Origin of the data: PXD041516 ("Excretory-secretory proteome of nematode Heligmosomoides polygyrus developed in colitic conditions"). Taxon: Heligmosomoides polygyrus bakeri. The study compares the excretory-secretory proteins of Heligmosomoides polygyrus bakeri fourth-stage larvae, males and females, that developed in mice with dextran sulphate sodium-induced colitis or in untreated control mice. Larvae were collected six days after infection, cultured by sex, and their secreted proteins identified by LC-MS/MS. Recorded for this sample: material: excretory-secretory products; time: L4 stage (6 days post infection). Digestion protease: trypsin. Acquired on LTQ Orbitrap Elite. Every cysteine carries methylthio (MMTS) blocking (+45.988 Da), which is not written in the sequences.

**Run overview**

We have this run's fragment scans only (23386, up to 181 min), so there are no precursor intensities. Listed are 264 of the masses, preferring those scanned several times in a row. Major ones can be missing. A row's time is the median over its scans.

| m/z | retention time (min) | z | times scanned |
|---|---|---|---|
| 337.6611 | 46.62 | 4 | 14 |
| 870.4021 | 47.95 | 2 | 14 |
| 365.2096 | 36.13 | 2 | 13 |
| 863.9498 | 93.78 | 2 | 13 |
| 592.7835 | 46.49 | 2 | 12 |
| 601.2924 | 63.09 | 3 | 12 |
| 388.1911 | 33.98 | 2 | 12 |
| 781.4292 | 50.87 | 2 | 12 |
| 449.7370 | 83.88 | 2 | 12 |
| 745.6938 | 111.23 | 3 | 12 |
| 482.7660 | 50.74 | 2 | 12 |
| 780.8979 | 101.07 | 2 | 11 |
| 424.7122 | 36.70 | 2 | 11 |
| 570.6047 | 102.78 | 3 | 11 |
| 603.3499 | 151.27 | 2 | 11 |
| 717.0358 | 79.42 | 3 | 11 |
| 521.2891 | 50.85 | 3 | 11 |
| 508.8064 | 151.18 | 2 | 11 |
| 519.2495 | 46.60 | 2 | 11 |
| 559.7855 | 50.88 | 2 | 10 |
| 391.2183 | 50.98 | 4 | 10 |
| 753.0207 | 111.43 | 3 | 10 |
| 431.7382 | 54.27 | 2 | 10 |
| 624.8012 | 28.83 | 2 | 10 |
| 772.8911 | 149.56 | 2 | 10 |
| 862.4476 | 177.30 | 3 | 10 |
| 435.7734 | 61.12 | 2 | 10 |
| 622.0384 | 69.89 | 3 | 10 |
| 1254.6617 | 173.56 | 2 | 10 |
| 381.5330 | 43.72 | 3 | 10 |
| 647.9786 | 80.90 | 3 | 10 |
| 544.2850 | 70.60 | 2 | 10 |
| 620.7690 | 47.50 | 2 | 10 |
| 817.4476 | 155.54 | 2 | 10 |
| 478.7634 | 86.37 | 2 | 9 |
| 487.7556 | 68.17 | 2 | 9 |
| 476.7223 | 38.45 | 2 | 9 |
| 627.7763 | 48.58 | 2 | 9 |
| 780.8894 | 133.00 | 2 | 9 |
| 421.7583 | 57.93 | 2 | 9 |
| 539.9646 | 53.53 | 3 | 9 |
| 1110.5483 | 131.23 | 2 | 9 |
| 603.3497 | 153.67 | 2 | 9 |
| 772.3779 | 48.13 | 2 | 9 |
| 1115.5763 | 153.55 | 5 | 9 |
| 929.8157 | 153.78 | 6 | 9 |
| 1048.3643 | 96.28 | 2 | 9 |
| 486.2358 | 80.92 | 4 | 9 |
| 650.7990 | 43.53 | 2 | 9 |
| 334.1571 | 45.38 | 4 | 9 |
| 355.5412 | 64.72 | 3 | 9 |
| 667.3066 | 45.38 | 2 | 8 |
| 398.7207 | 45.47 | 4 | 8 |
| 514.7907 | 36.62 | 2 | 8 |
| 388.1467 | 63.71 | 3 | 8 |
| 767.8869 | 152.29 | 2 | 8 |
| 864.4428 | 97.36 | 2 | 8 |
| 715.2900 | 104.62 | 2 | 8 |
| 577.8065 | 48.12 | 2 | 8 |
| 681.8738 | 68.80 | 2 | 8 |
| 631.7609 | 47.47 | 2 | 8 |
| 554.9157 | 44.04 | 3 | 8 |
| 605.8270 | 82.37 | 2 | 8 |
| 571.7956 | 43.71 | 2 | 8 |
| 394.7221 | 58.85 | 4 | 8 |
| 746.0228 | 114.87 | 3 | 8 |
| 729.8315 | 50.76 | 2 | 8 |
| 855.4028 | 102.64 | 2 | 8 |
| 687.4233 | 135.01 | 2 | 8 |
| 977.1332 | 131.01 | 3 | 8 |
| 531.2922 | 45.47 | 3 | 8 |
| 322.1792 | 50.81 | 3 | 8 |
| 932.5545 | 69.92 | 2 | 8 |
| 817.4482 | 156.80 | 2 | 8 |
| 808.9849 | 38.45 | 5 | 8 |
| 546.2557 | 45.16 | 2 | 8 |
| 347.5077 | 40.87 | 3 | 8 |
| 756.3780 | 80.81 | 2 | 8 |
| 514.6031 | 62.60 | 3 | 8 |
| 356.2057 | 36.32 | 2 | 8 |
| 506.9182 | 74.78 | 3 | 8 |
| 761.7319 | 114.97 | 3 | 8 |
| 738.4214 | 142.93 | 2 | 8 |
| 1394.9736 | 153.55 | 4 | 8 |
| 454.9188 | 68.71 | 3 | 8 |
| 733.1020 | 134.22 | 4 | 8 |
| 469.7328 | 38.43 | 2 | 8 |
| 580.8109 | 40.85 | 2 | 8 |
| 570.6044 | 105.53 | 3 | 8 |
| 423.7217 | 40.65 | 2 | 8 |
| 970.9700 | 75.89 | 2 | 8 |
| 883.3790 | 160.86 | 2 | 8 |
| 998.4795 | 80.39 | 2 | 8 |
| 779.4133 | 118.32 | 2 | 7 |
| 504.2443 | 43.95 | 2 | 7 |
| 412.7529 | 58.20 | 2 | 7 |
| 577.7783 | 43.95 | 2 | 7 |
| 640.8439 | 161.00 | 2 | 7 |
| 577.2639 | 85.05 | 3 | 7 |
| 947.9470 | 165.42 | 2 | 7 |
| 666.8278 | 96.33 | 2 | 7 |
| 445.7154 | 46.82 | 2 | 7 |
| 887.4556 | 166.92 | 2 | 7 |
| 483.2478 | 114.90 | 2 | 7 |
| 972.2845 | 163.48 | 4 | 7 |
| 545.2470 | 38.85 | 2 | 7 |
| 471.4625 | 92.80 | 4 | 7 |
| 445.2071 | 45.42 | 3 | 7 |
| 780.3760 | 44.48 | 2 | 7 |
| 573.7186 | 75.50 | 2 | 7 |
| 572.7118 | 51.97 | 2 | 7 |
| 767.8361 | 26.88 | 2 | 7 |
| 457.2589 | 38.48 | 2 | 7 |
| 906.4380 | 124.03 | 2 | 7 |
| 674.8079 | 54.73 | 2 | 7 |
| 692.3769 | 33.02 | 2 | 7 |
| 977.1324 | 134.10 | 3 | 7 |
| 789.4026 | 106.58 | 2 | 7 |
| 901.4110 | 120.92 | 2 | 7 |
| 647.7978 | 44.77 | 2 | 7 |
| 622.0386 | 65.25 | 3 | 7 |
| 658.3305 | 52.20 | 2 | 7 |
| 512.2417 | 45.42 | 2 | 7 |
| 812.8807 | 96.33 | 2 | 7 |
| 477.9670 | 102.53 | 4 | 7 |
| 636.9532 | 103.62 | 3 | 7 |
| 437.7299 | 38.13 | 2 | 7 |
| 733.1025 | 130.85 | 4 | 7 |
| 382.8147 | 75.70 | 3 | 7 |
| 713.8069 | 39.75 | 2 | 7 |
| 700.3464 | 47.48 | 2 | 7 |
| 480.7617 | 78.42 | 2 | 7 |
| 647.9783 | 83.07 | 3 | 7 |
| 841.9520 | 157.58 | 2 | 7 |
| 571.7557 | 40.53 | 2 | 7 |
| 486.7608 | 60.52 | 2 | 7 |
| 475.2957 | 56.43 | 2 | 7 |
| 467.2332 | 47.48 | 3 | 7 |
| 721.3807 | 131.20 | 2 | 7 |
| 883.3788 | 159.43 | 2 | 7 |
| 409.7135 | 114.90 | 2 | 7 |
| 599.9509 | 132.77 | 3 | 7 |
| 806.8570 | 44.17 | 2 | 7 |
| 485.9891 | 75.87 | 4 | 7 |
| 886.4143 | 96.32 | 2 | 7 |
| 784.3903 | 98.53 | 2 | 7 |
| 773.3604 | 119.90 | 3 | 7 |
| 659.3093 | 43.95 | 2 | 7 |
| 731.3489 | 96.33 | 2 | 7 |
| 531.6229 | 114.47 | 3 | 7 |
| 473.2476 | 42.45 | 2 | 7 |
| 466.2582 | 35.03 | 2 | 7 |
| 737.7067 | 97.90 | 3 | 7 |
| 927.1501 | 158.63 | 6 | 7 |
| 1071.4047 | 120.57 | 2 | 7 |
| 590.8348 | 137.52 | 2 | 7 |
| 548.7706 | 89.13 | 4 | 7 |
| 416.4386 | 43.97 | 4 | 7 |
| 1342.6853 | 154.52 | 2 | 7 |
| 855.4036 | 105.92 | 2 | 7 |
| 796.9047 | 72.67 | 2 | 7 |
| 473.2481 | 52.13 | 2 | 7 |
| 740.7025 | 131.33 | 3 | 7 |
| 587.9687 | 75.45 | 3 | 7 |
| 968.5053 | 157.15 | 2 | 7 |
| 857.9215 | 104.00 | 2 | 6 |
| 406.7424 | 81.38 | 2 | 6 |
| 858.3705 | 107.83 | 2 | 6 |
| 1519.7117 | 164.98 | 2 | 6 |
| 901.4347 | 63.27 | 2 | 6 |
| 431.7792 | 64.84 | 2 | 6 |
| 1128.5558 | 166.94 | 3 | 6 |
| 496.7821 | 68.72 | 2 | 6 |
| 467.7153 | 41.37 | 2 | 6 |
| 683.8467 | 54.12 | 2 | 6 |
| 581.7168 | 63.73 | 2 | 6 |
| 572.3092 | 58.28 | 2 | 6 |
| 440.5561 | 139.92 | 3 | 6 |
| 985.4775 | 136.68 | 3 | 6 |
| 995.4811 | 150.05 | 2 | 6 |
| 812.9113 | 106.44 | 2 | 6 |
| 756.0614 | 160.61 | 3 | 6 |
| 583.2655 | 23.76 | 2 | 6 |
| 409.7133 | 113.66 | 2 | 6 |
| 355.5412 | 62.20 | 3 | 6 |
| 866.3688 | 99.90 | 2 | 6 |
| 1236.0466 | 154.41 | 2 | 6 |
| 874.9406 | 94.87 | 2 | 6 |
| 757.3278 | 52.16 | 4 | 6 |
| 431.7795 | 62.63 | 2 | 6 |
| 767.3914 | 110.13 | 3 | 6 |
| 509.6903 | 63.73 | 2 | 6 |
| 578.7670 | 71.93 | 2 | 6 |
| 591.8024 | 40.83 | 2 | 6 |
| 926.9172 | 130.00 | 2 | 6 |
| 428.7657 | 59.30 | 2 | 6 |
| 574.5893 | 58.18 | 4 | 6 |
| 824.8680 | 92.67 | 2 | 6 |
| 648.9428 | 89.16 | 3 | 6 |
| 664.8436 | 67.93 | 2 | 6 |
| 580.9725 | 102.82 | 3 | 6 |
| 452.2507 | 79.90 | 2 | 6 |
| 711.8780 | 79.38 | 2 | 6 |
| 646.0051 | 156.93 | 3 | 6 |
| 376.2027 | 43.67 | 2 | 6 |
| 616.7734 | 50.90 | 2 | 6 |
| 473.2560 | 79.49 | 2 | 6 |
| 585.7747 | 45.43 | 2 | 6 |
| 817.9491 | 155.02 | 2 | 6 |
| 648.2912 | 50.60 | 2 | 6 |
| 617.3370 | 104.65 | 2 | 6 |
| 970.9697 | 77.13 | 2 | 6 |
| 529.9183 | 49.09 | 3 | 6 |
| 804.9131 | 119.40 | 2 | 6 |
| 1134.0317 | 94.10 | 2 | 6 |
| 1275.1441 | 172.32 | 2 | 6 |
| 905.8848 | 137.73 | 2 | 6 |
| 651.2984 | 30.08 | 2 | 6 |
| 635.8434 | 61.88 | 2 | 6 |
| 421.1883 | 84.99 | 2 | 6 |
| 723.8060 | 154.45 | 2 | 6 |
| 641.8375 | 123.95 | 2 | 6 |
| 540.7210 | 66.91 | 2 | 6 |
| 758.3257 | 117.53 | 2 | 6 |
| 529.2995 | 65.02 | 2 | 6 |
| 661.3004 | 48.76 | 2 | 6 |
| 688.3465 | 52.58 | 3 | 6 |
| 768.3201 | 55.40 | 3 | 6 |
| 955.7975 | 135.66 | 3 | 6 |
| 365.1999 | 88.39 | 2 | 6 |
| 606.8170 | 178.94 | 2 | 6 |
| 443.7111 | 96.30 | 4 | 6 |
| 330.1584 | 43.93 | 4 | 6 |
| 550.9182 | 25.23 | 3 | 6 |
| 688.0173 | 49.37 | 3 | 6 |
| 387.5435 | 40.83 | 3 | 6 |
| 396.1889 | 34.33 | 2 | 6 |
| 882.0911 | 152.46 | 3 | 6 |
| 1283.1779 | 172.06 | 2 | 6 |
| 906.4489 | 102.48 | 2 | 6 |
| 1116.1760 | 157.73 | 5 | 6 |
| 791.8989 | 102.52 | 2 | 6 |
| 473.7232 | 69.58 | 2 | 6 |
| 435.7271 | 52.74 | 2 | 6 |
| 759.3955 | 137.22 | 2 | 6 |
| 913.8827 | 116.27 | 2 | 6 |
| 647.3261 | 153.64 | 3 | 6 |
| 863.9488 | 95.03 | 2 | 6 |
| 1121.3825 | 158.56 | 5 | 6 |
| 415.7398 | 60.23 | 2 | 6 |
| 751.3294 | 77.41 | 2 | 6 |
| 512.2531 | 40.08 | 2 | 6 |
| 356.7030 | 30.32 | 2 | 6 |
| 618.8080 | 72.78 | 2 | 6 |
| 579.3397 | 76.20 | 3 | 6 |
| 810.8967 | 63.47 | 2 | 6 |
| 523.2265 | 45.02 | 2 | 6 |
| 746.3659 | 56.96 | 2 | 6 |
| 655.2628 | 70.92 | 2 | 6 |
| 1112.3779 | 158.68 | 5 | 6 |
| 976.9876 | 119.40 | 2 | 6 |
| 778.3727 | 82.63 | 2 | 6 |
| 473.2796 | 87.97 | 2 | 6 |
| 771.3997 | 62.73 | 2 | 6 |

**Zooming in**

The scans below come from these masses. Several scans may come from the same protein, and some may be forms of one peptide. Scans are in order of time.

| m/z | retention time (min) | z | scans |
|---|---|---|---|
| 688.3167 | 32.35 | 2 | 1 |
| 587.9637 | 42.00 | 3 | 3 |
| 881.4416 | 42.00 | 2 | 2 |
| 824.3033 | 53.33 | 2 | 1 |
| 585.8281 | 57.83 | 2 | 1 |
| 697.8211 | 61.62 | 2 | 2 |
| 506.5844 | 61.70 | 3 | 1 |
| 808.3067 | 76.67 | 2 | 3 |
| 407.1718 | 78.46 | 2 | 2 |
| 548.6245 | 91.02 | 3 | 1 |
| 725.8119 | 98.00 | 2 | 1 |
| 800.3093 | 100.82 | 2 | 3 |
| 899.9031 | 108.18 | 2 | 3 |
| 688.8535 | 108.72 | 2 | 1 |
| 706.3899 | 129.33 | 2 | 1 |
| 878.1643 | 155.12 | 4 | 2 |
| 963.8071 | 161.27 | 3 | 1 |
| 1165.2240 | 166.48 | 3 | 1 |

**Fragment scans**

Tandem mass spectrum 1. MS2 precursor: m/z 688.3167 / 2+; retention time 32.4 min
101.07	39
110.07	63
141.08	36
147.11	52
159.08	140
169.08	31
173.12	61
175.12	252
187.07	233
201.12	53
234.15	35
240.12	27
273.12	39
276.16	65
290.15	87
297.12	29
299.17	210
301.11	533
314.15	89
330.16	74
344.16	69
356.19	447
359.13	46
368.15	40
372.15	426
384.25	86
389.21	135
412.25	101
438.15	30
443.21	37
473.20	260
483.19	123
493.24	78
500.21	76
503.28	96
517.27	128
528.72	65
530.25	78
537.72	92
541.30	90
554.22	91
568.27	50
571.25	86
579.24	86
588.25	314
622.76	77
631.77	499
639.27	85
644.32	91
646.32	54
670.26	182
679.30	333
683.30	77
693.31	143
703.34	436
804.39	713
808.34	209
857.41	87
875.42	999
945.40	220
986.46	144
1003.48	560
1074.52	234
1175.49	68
Peak labels:
101.07 imm. Q
159.08 a2
175.12 y1
187.07 b2
273.12 a3
290.15 y2
301.11 b3
314.15 internal NAQ
344.16 a4
372.15 b4
483.19 b5-NH3
493.24 y9-H2O(2+)
500.21 b5
517.27 y4
554.22 b6-NH3
571.25 b6
646.32 y5
679.30 prec-NH3(2+)
703.34 y6
804.39 y7
857.41 y8-H2O
875.42 y8
986.46 y9-NH3
1003.48 y9
1074.52 y10
Sequence: DANAQATGENIDR as its M+1 isotope (prob. 99%)
Source protein: Alanine--tRNA ligase (HPBE_LOCUS6627, A0A3P7Y888)

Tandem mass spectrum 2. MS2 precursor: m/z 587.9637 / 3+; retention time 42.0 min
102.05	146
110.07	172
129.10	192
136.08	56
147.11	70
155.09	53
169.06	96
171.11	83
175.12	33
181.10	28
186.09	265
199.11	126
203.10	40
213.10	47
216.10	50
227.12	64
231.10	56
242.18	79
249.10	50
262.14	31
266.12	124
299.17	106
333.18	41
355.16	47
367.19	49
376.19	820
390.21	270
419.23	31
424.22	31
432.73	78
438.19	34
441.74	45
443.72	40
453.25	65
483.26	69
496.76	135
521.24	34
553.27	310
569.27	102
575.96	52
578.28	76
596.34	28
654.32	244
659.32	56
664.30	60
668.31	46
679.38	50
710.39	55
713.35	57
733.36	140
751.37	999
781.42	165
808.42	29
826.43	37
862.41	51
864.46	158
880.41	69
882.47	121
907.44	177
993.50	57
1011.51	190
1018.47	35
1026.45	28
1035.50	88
Peak labels:
102.05 imm. E
136.08 imm. Y
169.06 b2-NH3
175.12 y1
186.09 b2
203.10 internal TE-CO
216.10 internal GAS
231.10 internal TE
299.17 b3
355.16 internal PEGA
367.19 y7-H2O(2+)
376.19 y7(2+)
390.21 y4
432.73 b9-H2O(2+)
441.74 b9(2+)
553.27 y5
654.32 y6
668.31 y13(2+)
710.39 b7
733.36 y7-H2O
751.37 y7
781.42 b8
862.41 y8-H2O
864.46 b9-H2O
880.41 y8
882.47 b9
993.50 b10-H2O
1011.51 b10
Sequence: GQLKPEGATEPTYGASR (prob. 99%)
Source protein: Fumarylacetoacetase (HPBE_LOCUS13719, A0A3P8DN73)

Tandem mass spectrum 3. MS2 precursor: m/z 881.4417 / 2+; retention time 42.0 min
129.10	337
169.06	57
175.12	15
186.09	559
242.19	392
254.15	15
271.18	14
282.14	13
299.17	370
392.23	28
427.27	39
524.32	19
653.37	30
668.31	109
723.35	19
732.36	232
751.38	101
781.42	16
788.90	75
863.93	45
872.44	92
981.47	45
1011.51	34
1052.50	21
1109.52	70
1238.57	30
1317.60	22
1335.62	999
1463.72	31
Same neutral mass as scan 2, in a different charge state and at about the same time. Recurring here: scan 2's b2, b3, b8, b10, y1, y7 and y13(2+).
Peak labels:
169.06 b2-NH3
175.12 y1
186.09 b2
242.19 internal LK
271.18 a3
282.14 b3-NH3
299.17 b3
427.27 b4
524.32 b5
653.37 b6
668.31 y13(2+)
723.35 y14-H2O(2+)
732.36 y14(2+)
751.38 y7
781.42 b8
788.90 y15(2+)
872.44 prec-H2O(2+)
981.47 y9
1011.51 b10
1052.50 y10
1109.52 y11
1238.57 y12
1317.60 y13-H2O
1335.62 y13
1463.72 y14
Sequence: GQLKPEGATEPTYGASR (prob. 99%)
Source protein: Fumarylacetoacetase (HPBE_LOCUS13719, A0A3P8DN73)

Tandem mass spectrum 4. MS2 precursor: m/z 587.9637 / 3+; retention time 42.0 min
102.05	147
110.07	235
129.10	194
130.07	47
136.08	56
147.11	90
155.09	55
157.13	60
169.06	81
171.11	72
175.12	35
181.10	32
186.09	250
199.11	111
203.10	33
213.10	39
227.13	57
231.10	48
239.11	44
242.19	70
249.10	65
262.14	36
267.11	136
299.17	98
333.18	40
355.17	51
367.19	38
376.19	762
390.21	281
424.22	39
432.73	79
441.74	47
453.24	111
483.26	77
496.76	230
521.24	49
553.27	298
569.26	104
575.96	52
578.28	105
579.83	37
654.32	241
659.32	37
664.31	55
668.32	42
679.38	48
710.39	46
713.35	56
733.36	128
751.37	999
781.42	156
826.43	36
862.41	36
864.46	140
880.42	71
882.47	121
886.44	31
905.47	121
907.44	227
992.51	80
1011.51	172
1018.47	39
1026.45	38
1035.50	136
The same precursor as scan 2 and at about the same time. The peaks in common include scan 2's y1, y4, y5, y6, y7, y7(2+), y8 and y13(2+).
Peak labels:
102.05 imm. E
136.08 imm. Y
169.06 b2-NH3
175.12 y1
186.09 b2
203.10 internal TE-CO
231.10 internal TE
242.19 internal LK
299.17 b3
367.19 y7-H2O(2+)
376.19 y7(2+)
390.21 y4
432.73 b9-H2O(2+)
441.74 b9(2+)
553.27 y5
654.32 y6
668.32 y13(2+)
710.39 b7
733.36 y7-H2O
751.37 y7
781.42 b8
862.41 y8-H2O
864.46 b9-H2O
880.42 y8
882.47 b9
1011.51 b10
Sequence: GQLKPEGATEPTYGASR (prob. 99%)
Source protein: Fumarylacetoacetase (HPBE_LOCUS13719, A0A3P8DN73)

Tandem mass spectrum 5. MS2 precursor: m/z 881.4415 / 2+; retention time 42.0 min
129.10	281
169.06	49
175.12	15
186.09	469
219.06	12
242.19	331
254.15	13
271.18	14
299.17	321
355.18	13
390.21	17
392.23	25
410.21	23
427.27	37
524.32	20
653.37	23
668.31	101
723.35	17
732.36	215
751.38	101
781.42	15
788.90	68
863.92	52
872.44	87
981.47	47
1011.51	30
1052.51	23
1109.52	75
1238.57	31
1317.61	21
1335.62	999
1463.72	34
Same precursor as scan 3 and at about the same time. Shared peaks include that scan's y10, y11, y12, y13, y13(2+), y14, y14(2+) and y15(2+).
Peak labels:
169.06 b2-NH3
175.12 y1
186.09 b2
242.19 internal LK
271.18 a3
299.17 b3
390.21 y4
427.27 b4
524.32 b5
653.37 b6
668.31 y13(2+)
723.35 y14-H2O(2+)
732.36 y14(2+)
751.38 y7
781.42 b8
788.90 y15(2+)
872.44 prec-H2O(2+)
981.47 y9
1011.51 b10
1052.51 y10
1109.52 y11
1238.57 y12
1317.61 y13-H2O
1335.62 y13
1463.72 y14
Sequence: GQLKPEGATEPTYGASR (prob. 99%)
Source protein: Fumarylacetoacetase (HPBE_LOCUS13719, A0A3P8DN73)

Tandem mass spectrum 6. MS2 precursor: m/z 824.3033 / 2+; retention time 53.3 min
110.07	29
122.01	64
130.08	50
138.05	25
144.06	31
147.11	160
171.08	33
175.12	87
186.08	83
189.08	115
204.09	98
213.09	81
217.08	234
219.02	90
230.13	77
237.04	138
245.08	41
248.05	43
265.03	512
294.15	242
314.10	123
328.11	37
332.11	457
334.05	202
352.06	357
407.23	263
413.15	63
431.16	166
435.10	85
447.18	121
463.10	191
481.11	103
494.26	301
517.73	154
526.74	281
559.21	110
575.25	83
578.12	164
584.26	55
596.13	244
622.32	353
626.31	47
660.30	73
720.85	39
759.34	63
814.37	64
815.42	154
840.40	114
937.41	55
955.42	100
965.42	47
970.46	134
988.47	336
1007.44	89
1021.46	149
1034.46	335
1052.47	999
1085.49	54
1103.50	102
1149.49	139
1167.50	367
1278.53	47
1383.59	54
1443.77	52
Peak labels:
122.01 a1
147.11 y1
213.09 internal DP
237.04 a2
245.08 internal ED
265.03 b2
294.15 y2
314.10 internal DSE-H2O
328.11 internal DPD
332.11 internal DSE
334.05 b3-H2O
352.06 b3
407.23 y3
431.16 internal PDW[Dioxidation]
463.10 b4-H2O
481.11 b4
494.26 y4
517.73 y8-H2O(2+)
526.74 y8(2+)
575.25 y9-H2O(2+)
578.12 b5-H2O
596.13 b5
622.32 y5
759.34 internal PDW[Dioxidation]QSL
840.40 y6
937.41 y7-H2O
955.42 y7
988.47 y8-CH4SO
1034.46 y8-H2O
1052.47 y8
1103.50 y9-CH4SO
1149.49 y9-H2O
1167.50 y9
1278.53 y10-H2O
1383.59 y11
Sequence: CDSEDPDW[Dioxidation]QSLM[Oxidation]K (prob. 90%)
Source protein: ShKT domain-containing protein (HPBE_LOCUS17348, A0A183G6L3)

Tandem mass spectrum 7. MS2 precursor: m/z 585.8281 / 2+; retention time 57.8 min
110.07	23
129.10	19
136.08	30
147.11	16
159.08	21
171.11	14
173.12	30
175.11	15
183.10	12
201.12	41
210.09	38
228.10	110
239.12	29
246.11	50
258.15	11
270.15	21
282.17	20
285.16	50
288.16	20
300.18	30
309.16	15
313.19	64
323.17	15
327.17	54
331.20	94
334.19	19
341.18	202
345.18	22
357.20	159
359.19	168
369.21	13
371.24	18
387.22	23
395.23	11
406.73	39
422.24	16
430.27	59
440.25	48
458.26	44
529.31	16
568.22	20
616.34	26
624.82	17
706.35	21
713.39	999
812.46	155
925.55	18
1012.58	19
Peak labels:
159.08 b2
201.12 internal SI
228.10 b3-H2O
246.11 b3
270.15 internal SSI-H2O
288.16 internal SSI
331.20 a4
341.18 b4-H2O
357.20 y7(2+)
359.19 b4
371.24 y3
387.22 internal SSIV
406.73 y8(2+)
430.27 a5
440.25 b5-H2O
458.26 b5
529.31 y5
616.34 y6
713.39 y7
812.46 y8
925.55 y9
1012.58 y10
Sequence: ASSIVPSGTPVR (prob. 99%)
Source protein: Fumarylacetoacetase (HPBE_LOCUS13719, A0A3P8DN73)

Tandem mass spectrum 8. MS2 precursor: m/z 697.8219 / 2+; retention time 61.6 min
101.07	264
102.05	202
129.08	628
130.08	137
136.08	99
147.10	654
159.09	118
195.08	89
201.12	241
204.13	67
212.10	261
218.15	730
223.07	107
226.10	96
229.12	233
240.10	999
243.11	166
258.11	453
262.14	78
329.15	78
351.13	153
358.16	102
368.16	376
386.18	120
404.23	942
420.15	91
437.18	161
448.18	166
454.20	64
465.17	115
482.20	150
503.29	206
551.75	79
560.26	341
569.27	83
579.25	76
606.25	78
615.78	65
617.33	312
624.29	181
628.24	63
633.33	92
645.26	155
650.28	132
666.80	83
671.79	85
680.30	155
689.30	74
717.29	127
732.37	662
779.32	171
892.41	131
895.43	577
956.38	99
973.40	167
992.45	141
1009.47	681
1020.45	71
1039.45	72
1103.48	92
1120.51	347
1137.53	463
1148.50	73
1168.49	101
Peak labels:
101.07 imm. Q
102.05 a1
136.08 imm. Y
159.09 imm. W
201.12 y2-NH3
218.15 y2
240.10 b2-H2O
258.11 b2
329.15 internal DNV
368.16 b3-H2O
404.23 y3
482.20 b4-H2O
503.29 y4
560.26 y9-H2O(2+)
569.27 y9(2+)
617.33 y5
624.29 y10-H2O(2+)
645.26 b5-H2O
689.30 prec-NH3(2+)
732.37 y6
895.43 y7
973.40 b8-H2O
992.45 y8-NH3
1009.47 y8
1120.51 y9-NH3
1137.53 y9
Sequence: EQQNYDNVWAK (prob. 99%)
Source protein: Thyroglobulin type-1 domain-containing protein (HPBE_LOCUS21807, A0A183GH04)

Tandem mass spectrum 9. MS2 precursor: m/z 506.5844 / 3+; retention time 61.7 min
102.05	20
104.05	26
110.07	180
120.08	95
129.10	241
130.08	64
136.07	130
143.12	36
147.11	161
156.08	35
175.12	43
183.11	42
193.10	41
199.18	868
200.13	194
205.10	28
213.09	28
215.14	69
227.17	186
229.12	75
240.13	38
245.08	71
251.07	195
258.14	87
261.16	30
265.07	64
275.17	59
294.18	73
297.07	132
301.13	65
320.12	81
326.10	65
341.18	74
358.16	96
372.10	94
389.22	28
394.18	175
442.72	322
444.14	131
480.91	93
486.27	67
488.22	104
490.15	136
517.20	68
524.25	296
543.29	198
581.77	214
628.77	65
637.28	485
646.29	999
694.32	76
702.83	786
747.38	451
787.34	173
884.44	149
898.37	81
Peak labels:
110.07 imm. H
120.08 imm. F
129.10 y1-H2O
136.07 imm. Y
147.11 y1
199.18 a2
205.10 internal GF
227.17 b2
245.08 internal ED
258.14 y2-NH3
275.17 y2
301.13 internal YH
358.16 internal IED
389.22 y3
442.72 y8(2+)
486.27 y4
524.25 y9(2+)
543.29 y5
581.77 y10(2+)
637.28 y11-H2O(2+)
646.29 y11(2+)
694.32 y12-NH3(2+)
702.83 y12(2+)
747.38 y7
884.44 y8
Sequence: IIEDYHGFGPNQK (prob. 99%)
Source protein: arginine kinase (HPBE_LOCUS14839, A0A183G114)

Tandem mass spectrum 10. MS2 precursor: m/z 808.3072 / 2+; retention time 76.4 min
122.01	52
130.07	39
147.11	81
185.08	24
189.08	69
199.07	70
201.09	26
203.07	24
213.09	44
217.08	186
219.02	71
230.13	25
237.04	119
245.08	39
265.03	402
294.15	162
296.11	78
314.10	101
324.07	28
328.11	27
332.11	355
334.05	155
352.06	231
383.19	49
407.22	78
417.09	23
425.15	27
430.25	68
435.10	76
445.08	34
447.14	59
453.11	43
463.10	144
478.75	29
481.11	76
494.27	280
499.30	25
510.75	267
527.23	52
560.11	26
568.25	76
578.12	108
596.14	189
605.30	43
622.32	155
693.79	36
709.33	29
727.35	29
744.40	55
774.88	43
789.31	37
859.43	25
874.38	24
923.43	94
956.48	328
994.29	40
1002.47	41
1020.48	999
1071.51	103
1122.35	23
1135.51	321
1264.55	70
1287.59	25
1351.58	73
Compared with scan 6, this peptide measures about 31.99 Da lighter. Shared peaks include scan 6's b2, b3, b4, b5, y1, y2, y4 and y5. Moved by the same mass, divided by the ion's charge: that scan's y7 to 923.43, y8 to 1020.48, y8(2+) to 510.75, y9 to 1135.51, y11 to 1351.58.
Peak labels:
122.01 a1
147.11 y1
203.07 internal DS
213.09 internal DP
237.04 a2
245.08 internal ED
265.03 b2
294.15 y2
324.07 a3
328.11 internal DPD
332.11 internal DSE
334.05 b3-H2O
352.06 b3
447.14 internal DSED
453.11 a4
463.10 b4-H2O
478.75 y8-CH4SO(2+)
481.11 b4
494.27 y4
510.75 y8(2+)
527.23 internal PDWQ
568.25 y9(2+)
578.12 b5-H2O
596.14 b5
605.30 y5-NH3
622.32 y5
727.35 internal PDWQSL
744.40 y6-CH4SO
859.43 y7-CH4SO
923.43 y7
956.48 y8-CH4SO
994.29 b8
1002.47 y8-H2O
1020.48 y8
1071.51 y9-CH4SO
1122.35 b9
1135.51 y9
1264.55 y10
1287.59 y11-CH4SO
1351.58 y11
Sequence: CDSEDPDWQSLM[Oxidation]K (prob. 99%)
Source protein: ShKT domain-containing protein (HPBE_LOCUS17348, A0A183G6L3)

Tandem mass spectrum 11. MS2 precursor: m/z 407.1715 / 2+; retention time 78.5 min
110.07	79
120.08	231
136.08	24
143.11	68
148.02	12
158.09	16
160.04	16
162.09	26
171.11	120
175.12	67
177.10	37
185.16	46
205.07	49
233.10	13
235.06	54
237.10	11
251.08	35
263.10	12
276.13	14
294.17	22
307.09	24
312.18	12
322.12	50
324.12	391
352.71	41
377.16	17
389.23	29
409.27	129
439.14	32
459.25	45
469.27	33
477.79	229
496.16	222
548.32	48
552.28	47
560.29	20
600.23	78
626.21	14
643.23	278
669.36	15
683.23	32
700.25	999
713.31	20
Peak labels:
120.08 imm. F
158.09 y1-NH3
171.11 b2
175.12 y1
307.09 y2-NH3
322.12 y5(2+)
324.12 y2
439.14 y3
496.16 y4
626.21 y5-NH3
643.23 y5
683.23 y6-NH3
700.25 y6
Sequence: IGFGDCR (prob. 99%)
Source protein: Fumarylacetoacetase (HPBE_LOCUS13719, A0A3P8DN73)

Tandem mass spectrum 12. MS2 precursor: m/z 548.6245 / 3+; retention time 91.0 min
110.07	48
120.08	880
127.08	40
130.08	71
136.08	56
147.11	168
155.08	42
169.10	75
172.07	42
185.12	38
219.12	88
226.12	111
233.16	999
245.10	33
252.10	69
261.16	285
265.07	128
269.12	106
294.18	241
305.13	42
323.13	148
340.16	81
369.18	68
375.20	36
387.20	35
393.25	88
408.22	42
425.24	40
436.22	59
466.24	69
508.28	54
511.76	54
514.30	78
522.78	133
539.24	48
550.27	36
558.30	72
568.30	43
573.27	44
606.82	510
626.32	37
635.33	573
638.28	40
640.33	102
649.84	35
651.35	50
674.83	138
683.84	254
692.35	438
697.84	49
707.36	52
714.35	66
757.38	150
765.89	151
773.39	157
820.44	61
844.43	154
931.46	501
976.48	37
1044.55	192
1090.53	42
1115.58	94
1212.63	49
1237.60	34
Peak labels:
110.07 imm. H
120.08 imm. F
130.08 y1-NH3
147.11 y1
155.08 internal GP
169.10 internal PA
172.07 internal NG
226.12 internal GPA
233.16 a2
261.16 b2
269.12 internal NGP
294.18 y2
340.16 internal NGPA
375.20 b3
387.20 y6(2+)
393.25 y3
466.24 y8(2+)
508.28 y4
522.78 y9(2+)
558.30 y10(2+)
606.82 y11(2+)
635.33 y12(2+)
683.84 y13-NH3(2+)
692.35 y13(2+)
757.38 y14-NH3(2+)
765.89 y14(2+)
773.39 y6
844.43 y7
931.46 y8
1044.55 y9
1115.58 y10
1212.63 y11
Sequence: LFNGPALSAHQDVFK (prob. 99%)
Source protein: Fumarylacetoacetase (HPBE_LOCUS13719, A0A3P8DN73)

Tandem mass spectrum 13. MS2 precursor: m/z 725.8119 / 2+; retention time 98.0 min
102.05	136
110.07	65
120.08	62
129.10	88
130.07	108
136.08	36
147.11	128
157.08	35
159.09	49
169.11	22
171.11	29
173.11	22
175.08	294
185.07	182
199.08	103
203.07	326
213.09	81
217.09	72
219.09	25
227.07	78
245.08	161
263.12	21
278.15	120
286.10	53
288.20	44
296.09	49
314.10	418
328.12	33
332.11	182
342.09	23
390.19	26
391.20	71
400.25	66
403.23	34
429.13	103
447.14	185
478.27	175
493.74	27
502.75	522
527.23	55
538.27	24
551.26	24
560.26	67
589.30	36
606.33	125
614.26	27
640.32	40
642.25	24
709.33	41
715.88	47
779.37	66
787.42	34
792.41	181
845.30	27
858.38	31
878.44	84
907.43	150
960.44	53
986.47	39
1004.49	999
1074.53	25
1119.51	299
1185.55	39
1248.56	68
Peak labels:
102.05 imm. E
147.11 y1
159.09 imm. W
203.07 b2
245.08 internal ED
278.15 y2
314.10 b3-H2O
328.12 internal DPD
332.11 b3
429.13 b4-H2O
447.14 b4
478.27 y4
493.74 y8-H2O(2+)
502.75 y8(2+)
527.23 internal PDWQ
551.26 y9-H2O(2+)
560.26 y9(2+)
589.30 y5-NH3
606.33 y5
614.26 internal PDWQS
792.41 y6
845.30 b7
907.43 y7
986.47 y8-H2O
1004.49 y8
1119.51 y9
1248.56 y10
Sequence: DSEDPDWQSLMK (prob. 99%)
Source protein: ShKT domain-containing protein (HPBE_LOCUS17348, A0A183G6L3)

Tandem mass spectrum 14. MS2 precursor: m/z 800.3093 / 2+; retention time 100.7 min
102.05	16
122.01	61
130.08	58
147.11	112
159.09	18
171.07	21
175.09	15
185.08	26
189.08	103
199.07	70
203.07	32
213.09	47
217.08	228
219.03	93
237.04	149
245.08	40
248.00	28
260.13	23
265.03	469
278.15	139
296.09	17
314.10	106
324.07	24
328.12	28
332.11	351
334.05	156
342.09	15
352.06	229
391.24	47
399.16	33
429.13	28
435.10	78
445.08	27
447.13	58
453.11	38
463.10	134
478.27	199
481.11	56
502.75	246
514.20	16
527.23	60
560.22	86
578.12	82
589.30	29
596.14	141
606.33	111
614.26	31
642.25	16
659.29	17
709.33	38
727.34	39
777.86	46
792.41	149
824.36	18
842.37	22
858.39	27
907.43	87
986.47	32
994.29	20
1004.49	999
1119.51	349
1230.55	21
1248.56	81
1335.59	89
Against scan 10, the neutral mass is about 16.00 Da lighter. Recurring here: that scan's b2, b3, b4, b8 and y1. Shifted by that mass: scan 10's y2 to 278.15, y4 to 478.27, y5 to 606.33, y7 to 907.43, y8 to 1004.49.
Peak labels:
102.05 imm. E
122.01 a1
147.11 y1
159.09 imm. W
203.07 internal DS
213.09 internal DP
237.04 a2
265.03 b2
278.15 y2
314.10 internal DSE-H2O
324.07 a3
332.11 internal DSE
334.05 b3-H2O
352.06 b3
391.24 y3
447.13 internal DSED
453.11 a4
463.10 b4-H2O
478.27 y4
481.11 b4
502.75 y8(2+)
527.23 internal PDWQ
578.12 b5-H2O
589.30 y5-NH3
606.33 y5
614.26 internal PDWQS
659.29 y11-H2O(2+)
727.34 internal PDWQSL
792.41 y6
907.43 y7
986.47 y8-H2O
994.29 b8
1004.49 y8
1119.51 y9
1230.55 y10-H2O
1248.56 y10
1335.59 y11
Sequence: CDSEDPDWQSLMK (prob. 99%)
Source protein: ShKT domain-containing protein (HPBE_LOCUS17348, A0A183G6L3)

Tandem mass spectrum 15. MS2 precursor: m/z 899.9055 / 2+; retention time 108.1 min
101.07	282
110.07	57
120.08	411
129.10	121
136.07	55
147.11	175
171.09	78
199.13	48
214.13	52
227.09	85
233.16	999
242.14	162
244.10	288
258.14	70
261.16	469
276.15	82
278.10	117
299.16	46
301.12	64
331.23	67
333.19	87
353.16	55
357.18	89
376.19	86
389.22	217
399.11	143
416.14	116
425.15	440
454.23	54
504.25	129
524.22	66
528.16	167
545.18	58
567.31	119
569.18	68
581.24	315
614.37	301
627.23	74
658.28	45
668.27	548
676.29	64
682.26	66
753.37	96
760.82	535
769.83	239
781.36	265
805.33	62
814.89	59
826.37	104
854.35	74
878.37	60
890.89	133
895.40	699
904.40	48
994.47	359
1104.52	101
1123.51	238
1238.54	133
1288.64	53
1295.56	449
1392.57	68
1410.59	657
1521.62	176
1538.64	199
Peak labels:
101.07 imm. Q
120.08 imm. F
147.11 y1
233.16 a2
261.16 b2
276.15 y2
357.18 internal LQD
389.22 b3
416.14 internal QDGD
425.15 y3
504.25 b4
524.22 y4
581.24 y5
658.28 b6-H2O
668.27 y6
676.29 b6
760.82 y14-H2O(2+)
769.83 y14(2+)
781.36 y7
805.33 b7
826.37 y15(2+)
878.37 y8-NH3
890.89 prec-H2O(2+)
895.40 y8
904.40 b8
994.47 y9
1123.51 y10
1238.54 y11
1295.56 y12
1392.57 y13-H2O
1410.59 y13
1521.62 y14-NH3
1538.64 y14
Sequence: FLQDGDEVNLSGVCEK (prob. 99%)
Source protein: Fumarylacetoacetase (HPBE_LOCUS13719, A0A3P8DN73)

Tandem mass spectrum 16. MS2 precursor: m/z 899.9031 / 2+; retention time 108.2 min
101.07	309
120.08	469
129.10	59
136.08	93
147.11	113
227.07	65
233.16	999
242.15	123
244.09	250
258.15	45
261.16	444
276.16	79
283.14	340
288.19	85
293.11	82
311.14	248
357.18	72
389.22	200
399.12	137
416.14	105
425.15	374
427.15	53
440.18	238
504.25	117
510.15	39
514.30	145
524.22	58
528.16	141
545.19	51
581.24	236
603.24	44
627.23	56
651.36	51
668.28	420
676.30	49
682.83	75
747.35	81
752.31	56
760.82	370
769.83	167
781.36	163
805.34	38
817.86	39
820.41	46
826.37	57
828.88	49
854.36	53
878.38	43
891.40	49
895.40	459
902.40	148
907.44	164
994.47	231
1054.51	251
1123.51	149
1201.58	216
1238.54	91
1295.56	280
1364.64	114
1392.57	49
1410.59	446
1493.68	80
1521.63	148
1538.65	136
Same precursor as scan 15 and at about the same time. Recurring here: scan 15's y9, y10, y11, y12, y13, y14, y14(2+) and y15(2+).
Peak labels:
101.07 imm. Q
120.08 imm. F
129.10 y1-H2O
147.11 y1
233.16 a2
242.15 internal LQ
244.09 internal QD
258.15 y2-H2O
261.16 b2
276.16 y2
357.18 internal LQD
389.22 b3
416.14 internal QDGD
425.15 y3
504.25 b4
524.22 y4
581.24 y5
668.28 y6
676.30 b6
760.82 y14-H2O(2+)
769.83 y14(2+)
781.36 y7
805.34 b7
817.86 y15-NH3(2+)
826.37 y15(2+)
878.38 y8-NH3
891.40 prec-NH3(2+)
895.40 y8
994.47 y9
1123.51 y10
1238.54 y11
1295.56 y12
1392.57 y13-H2O
1410.59 y13
1521.63 y14-NH3
1538.65 y14
Sequence: FLQDGDEVNLSGVCEK (prob. 99%)
Source protein: Fumarylacetoacetase (HPBE_LOCUS13719, A0A3P8DN73)

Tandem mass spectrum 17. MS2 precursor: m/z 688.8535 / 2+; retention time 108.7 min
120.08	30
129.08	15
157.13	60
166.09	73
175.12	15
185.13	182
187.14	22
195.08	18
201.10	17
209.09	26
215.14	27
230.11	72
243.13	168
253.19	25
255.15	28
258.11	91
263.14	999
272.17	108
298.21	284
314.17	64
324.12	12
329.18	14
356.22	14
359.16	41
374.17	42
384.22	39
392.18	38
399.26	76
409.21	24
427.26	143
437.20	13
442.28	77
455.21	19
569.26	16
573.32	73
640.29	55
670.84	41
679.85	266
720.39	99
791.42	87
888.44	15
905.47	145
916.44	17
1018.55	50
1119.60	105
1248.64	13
Peak labels:
120.08 imm. F
175.12 y1
230.11 a2
255.15 y2-NH3
258.11 b2
272.17 y2
329.18 internal TLN
359.16 b3
442.28 y4
455.21 b4-NH3
569.26 b5-NH3
573.32 y5
640.29 b6-NH3
679.85 prec-H2O(2+)
720.39 y6
791.42 y7
888.44 y8-NH3
905.47 y8
1018.55 y9
1119.60 y10
1248.64 y11
Sequence: QETLNAFMGLPR (prob. 99%)
Source protein: Fumarylacetoacetase (HPBE_LOCUS13719, A0A3P8DN73)

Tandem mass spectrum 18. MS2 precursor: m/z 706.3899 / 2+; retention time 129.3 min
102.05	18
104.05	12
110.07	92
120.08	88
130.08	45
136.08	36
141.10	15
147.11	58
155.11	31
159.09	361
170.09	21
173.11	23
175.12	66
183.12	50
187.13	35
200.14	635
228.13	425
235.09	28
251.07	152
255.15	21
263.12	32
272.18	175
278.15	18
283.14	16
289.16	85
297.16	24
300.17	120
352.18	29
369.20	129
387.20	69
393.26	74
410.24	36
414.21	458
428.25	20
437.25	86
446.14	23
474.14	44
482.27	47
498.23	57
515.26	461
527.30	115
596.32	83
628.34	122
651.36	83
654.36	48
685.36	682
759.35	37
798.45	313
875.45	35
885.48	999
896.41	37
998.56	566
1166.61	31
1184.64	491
Peak labels:
102.05 imm. E
159.09 imm. W
175.12 y1
200.14 a2
228.13 b2
272.18 internal IW-CO
289.16 y2
300.17 internal IW
387.20 internal WLS
414.21 b3
498.23 y4-NH3
515.26 y4
527.30 b4
596.32 b5-H2O
628.34 y5
685.36 y6
798.45 y7
885.48 y8
998.56 y9
1184.64 y10
Sequence: NIWLSLGLPENR (prob. 99%)
Source protein: Alanine--tRNA ligase (HPBE_LOCUS6627, A0A3P7Y888)

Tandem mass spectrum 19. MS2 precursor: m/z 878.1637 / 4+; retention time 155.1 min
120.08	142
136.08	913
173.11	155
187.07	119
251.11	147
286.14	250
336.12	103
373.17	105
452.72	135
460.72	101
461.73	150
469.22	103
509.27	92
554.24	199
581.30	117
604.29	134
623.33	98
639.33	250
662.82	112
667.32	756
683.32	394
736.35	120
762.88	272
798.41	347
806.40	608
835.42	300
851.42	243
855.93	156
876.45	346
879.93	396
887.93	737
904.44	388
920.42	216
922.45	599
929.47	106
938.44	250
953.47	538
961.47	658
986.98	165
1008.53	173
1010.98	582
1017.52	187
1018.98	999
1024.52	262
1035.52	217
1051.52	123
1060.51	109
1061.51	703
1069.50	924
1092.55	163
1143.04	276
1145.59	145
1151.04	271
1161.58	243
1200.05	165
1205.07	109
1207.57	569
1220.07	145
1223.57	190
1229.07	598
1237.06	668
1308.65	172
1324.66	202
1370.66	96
Peak labels:
120.08 imm. F
136.08 imm. Y
187.07 b2
286.14 b3
336.12 internal GDY
373.17 internal SIGD
452.72 b9-H2O(2+)
461.73 b9(2+)
469.22 y3
509.27 b10-H2O(2+)
554.24 b5
581.30 y10(2+)
604.29 b12(2+)
639.33 y5
662.82 y11(2+)
667.32 b6
736.35 b14(2+)
762.88 y13(2+)
806.40 y14(2+)
835.42 b8
855.93 y15-CH4SO(2+)
887.93 y15(2+)
904.44 b9-H2O
922.45 b9
929.47 y16-CH4SO(2+)
961.47 y16(2+)
986.98 y17-CH4SO(2+)
1017.52 b10-H2O
1018.98 y17(2+)
1024.52 y9
1035.52 b10
1060.51 y18-H2O(2+)
1069.50 y18(2+)
1092.55 b11
1151.04 y19(2+)
1161.58 y10
1207.57 b12
1237.06 y21(2+)
1324.66 y11
Sequence: DAVMHLPASIGDYTDFYSSIYHATNVGIM[Oxidation]FR as its M+2 isotope (prob. 99%)
Source protein: Fumarylacetoacetase (HPBE_LOCUS13719, A0A3P8DN73)

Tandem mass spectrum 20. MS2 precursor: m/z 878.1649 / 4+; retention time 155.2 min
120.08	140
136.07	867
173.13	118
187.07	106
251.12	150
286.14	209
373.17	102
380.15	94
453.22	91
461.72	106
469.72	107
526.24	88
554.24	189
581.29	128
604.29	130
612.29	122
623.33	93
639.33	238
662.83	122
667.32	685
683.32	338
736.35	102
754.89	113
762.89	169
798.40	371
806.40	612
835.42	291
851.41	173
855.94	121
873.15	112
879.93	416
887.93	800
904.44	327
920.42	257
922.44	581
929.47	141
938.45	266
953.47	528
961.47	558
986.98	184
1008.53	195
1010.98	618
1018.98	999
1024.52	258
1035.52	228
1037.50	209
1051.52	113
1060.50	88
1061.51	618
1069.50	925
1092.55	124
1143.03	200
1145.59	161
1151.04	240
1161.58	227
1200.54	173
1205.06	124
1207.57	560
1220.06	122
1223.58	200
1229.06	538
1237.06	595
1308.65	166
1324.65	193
Peak labels:
120.08 imm. F
136.07 imm. Y
187.07 b2
286.14 b3
373.17 internal SIGD
380.15 internal DYT
461.72 b9(2+)
526.24 a5
554.24 b5
581.29 y10(2+)
604.29 b12(2+)
639.33 y5
662.83 y11(2+)
667.32 b6
736.35 b14(2+)
762.89 y13(2+)
806.40 y14(2+)
835.42 b8
855.94 y15-CH4SO(2+)
887.93 y15(2+)
904.44 b9-H2O
922.44 b9
961.47 y16(2+)
986.98 y17-CH4SO(2+)
1018.98 y17(2+)
1024.52 y9
1035.52 b10
1060.50 y18-H2O(2+)
1069.50 y18(2+)
1092.55 b11
1151.04 y19(2+)
1161.58 y10
1205.06 y21-CH4SO(2+)
1207.57 b12
1237.06 y21(2+)
1324.65 y11
Sequence: DAVMHLPASIGDYTDFYSSIYHATNVGIM[Oxidation]FR as its M+2 isotope (prob. 98%)
Source protein: Fumarylacetoacetase (HPBE_LOCUS13719, A0A3P8DN73)

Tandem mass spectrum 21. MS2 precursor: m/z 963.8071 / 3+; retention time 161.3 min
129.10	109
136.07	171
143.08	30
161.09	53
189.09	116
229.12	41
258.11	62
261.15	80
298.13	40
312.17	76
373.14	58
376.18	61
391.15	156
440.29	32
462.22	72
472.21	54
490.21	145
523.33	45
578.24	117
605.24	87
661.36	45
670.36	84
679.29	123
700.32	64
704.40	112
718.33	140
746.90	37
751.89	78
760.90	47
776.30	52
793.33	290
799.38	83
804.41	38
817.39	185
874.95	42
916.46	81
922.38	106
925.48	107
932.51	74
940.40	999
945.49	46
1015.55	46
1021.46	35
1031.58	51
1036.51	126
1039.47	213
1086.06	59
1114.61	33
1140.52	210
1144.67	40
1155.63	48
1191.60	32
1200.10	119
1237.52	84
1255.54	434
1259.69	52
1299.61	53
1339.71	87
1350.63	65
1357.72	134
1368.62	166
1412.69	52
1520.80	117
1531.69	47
Peak labels:
129.10 y1-H2O
136.07 imm. Y
161.09 a2
189.09 b2
229.12 internal DL
258.11 b3-H2O
261.15 y2
373.14 b4-H2O
376.18 y3
391.15 b4
440.29 internal KPLT
462.22 a5
472.21 b5-H2O
490.21 b5
578.24 y5
605.24 b6
670.36 b13-H2O(2+)
679.29 y6
700.32 b7-H2O
718.33 b7
751.89 b14-H2O(2+)
760.90 b14(2+)
776.30 y7-NH3
793.33 y7
799.38 b8-H2O
817.39 b8
874.95 b16(2+)
916.46 b17-H2O(2+)
922.38 y8-H2O
925.48 b17(2+)
940.40 y8
945.49 b9
1021.46 y9-H2O
1036.51 y18(2+)
1039.47 y9
1086.06 y19(2+)
1140.52 y10
1155.63 b11
1191.60 y21-NH3(2+)
1200.10 y21(2+)
1237.52 y11-H2O
1255.54 y11
1339.71 b13-H2O
1350.63 y12-H2O
1357.72 b13
1368.62 y12
1520.80 b14
1531.69 y13
Sequence: STSDVDLVKPLTTYIDTVFNTSDDNK as its M+1 isotope (prob. 99%)
Source protein: BRO1 domain-containing protein (HPBE_LOCUS16826, A0A3P8EE78)

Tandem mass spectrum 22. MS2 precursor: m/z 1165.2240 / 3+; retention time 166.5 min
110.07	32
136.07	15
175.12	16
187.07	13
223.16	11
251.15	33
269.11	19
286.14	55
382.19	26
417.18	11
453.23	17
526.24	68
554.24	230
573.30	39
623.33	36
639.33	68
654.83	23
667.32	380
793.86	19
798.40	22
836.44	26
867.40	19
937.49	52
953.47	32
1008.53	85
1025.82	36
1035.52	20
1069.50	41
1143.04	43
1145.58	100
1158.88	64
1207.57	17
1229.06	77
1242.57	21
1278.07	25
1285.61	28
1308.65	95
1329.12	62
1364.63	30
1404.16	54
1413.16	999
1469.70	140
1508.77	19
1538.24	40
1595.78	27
Peak labels:
110.07 imm. H
136.07 imm. Y
175.12 y1
187.07 b2
223.16 internal HL-CO
251.15 internal HL
269.11 internal MH
286.14 b3
382.19 internal MHL
417.18 b4
453.23 y3
526.24 a5
554.24 b5
573.30 y10(2+)
623.33 y5
639.33 a6
654.83 y11(2+)
667.32 b6
793.86 b15(2+)
798.40 y14(2+)
836.44 y7
867.40 b16(2+)
937.49 y8
953.47 y16(2+)
1008.53 y9
1035.52 b10
1069.50 y28(3+)
1143.04 y19(2+)
1145.58 y10
1158.88 prec-NH3(3+)
1207.57 b12
1229.06 y21(2+)
1242.57 b22(2+)
1278.07 b23(2+)
1285.61 y22(2+)
1308.65 y11
1329.12 y23(2+)
1364.63 y24(2+)
1404.16 y25-H2O(2+)
1413.16 y25(2+)
1469.70 y26(2+)
1508.77 y13
1538.24 y27(2+)
1595.78 y14
Sequence: DAVMHLPASIGDYTDFYSSIYHATNVGIMFR as its M+2 isotope (prob. 99%)
Source protein: Fumarylacetoacetase (HPBE_LOCUS13719, A0A3P8DN73)

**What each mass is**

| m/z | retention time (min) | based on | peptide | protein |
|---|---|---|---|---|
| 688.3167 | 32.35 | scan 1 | DANAQATGENIDR as its M+1 isotope | Alanine--tRNA ligase (A0A3P7Y888) |
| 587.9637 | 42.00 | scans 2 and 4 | GQLKPEGATEPTYGASR | Fumarylacetoacetase (A0A3P8DN73) |
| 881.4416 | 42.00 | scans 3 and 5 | GQLKPEGATEPTYGASR | Fumarylacetoacetase (A0A3P8DN73) |
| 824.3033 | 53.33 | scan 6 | CDSEDPDW[Dioxidation]QSLM[Oxidation]K | ShKT domain-containing protein (A0A183G6L3) |
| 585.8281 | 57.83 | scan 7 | ASSIVPSGTPVR | Fumarylacetoacetase (A0A3P8DN73) |
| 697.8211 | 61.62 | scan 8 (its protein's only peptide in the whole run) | EQQNYDNVWAK | Thyroglobulin type-1 domain-containing protein (A0A183GH04) (rests on one peptide) |
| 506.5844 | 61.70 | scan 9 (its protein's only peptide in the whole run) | IIEDYHGFGPNQK | arginine kinase (A0A183G114) (rests on one peptide) |
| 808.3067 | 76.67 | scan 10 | CDSEDPDWQSLM[Oxidation]K | ShKT domain-containing protein (A0A183G6L3) |
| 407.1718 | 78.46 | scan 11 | IGFGDCR | Fumarylacetoacetase (A0A3P8DN73) |
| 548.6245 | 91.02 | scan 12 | LFNGPALSAHQDVFK | Fumarylacetoacetase (A0A3P8DN73) |
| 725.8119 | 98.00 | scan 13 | DSEDPDWQSLMK | ShKT domain-containing protein (A0A183G6L3) |
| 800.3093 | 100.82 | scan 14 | CDSEDPDWQSLMK | ShKT domain-containing protein (A0A183G6L3) |
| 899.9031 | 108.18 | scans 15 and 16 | FLQDGDEVNLSGVCEK | Fumarylacetoacetase (A0A3P8DN73) |
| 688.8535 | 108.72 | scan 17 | QETLNAFMGLPR | Fumarylacetoacetase (A0A3P8DN73) |
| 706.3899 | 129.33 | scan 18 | NIWLSLGLPENR | Alanine--tRNA ligase (A0A3P7Y888) |
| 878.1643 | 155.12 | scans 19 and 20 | DAVMHLPASIGDYTDFYSSIYHATNVGIM[Oxidation]FR as its M+2 isotope | Fumarylacetoacetase (A0A3P8DN73) |
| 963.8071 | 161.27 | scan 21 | STSDVDLVKPLTTYIDTVFNTSDDNK as its M+1 isotope | BRO1 domain-containing protein (A0A3P8EE78) |
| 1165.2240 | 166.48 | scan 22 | DAVMHLPASIGDYTDFYSSIYHATNVGIMFR as its M+2 isotope | Fumarylacetoacetase (A0A3P8DN73) |

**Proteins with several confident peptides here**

- Scans 1 and 18: 2 peptides of Alanine--tRNA ligase (HPBE_LOCUS6627, A0A3P7Y888). These scans cover residues 154-165 and 925-937 of its 954 residues.
- Scans 2, 3, 4, 5, 7, 11, 12, 15, 16, 17, 19, 20 and 22: 7 peptides of Fumarylacetoacetase (HPBE_LOCUS13719, A0A3P8DN73). These scans cover residues 28-54, 82-112, 133-144, 148-164, 352-367 and 372-378 of its 385 residues.
- Scans 6, 10, 13 and 14: 2 peptides of ShKT domain-containing protein (HPBE_LOCUS17348, A0A183G6L3). These scans cover residues 61-73 of its 88 residues.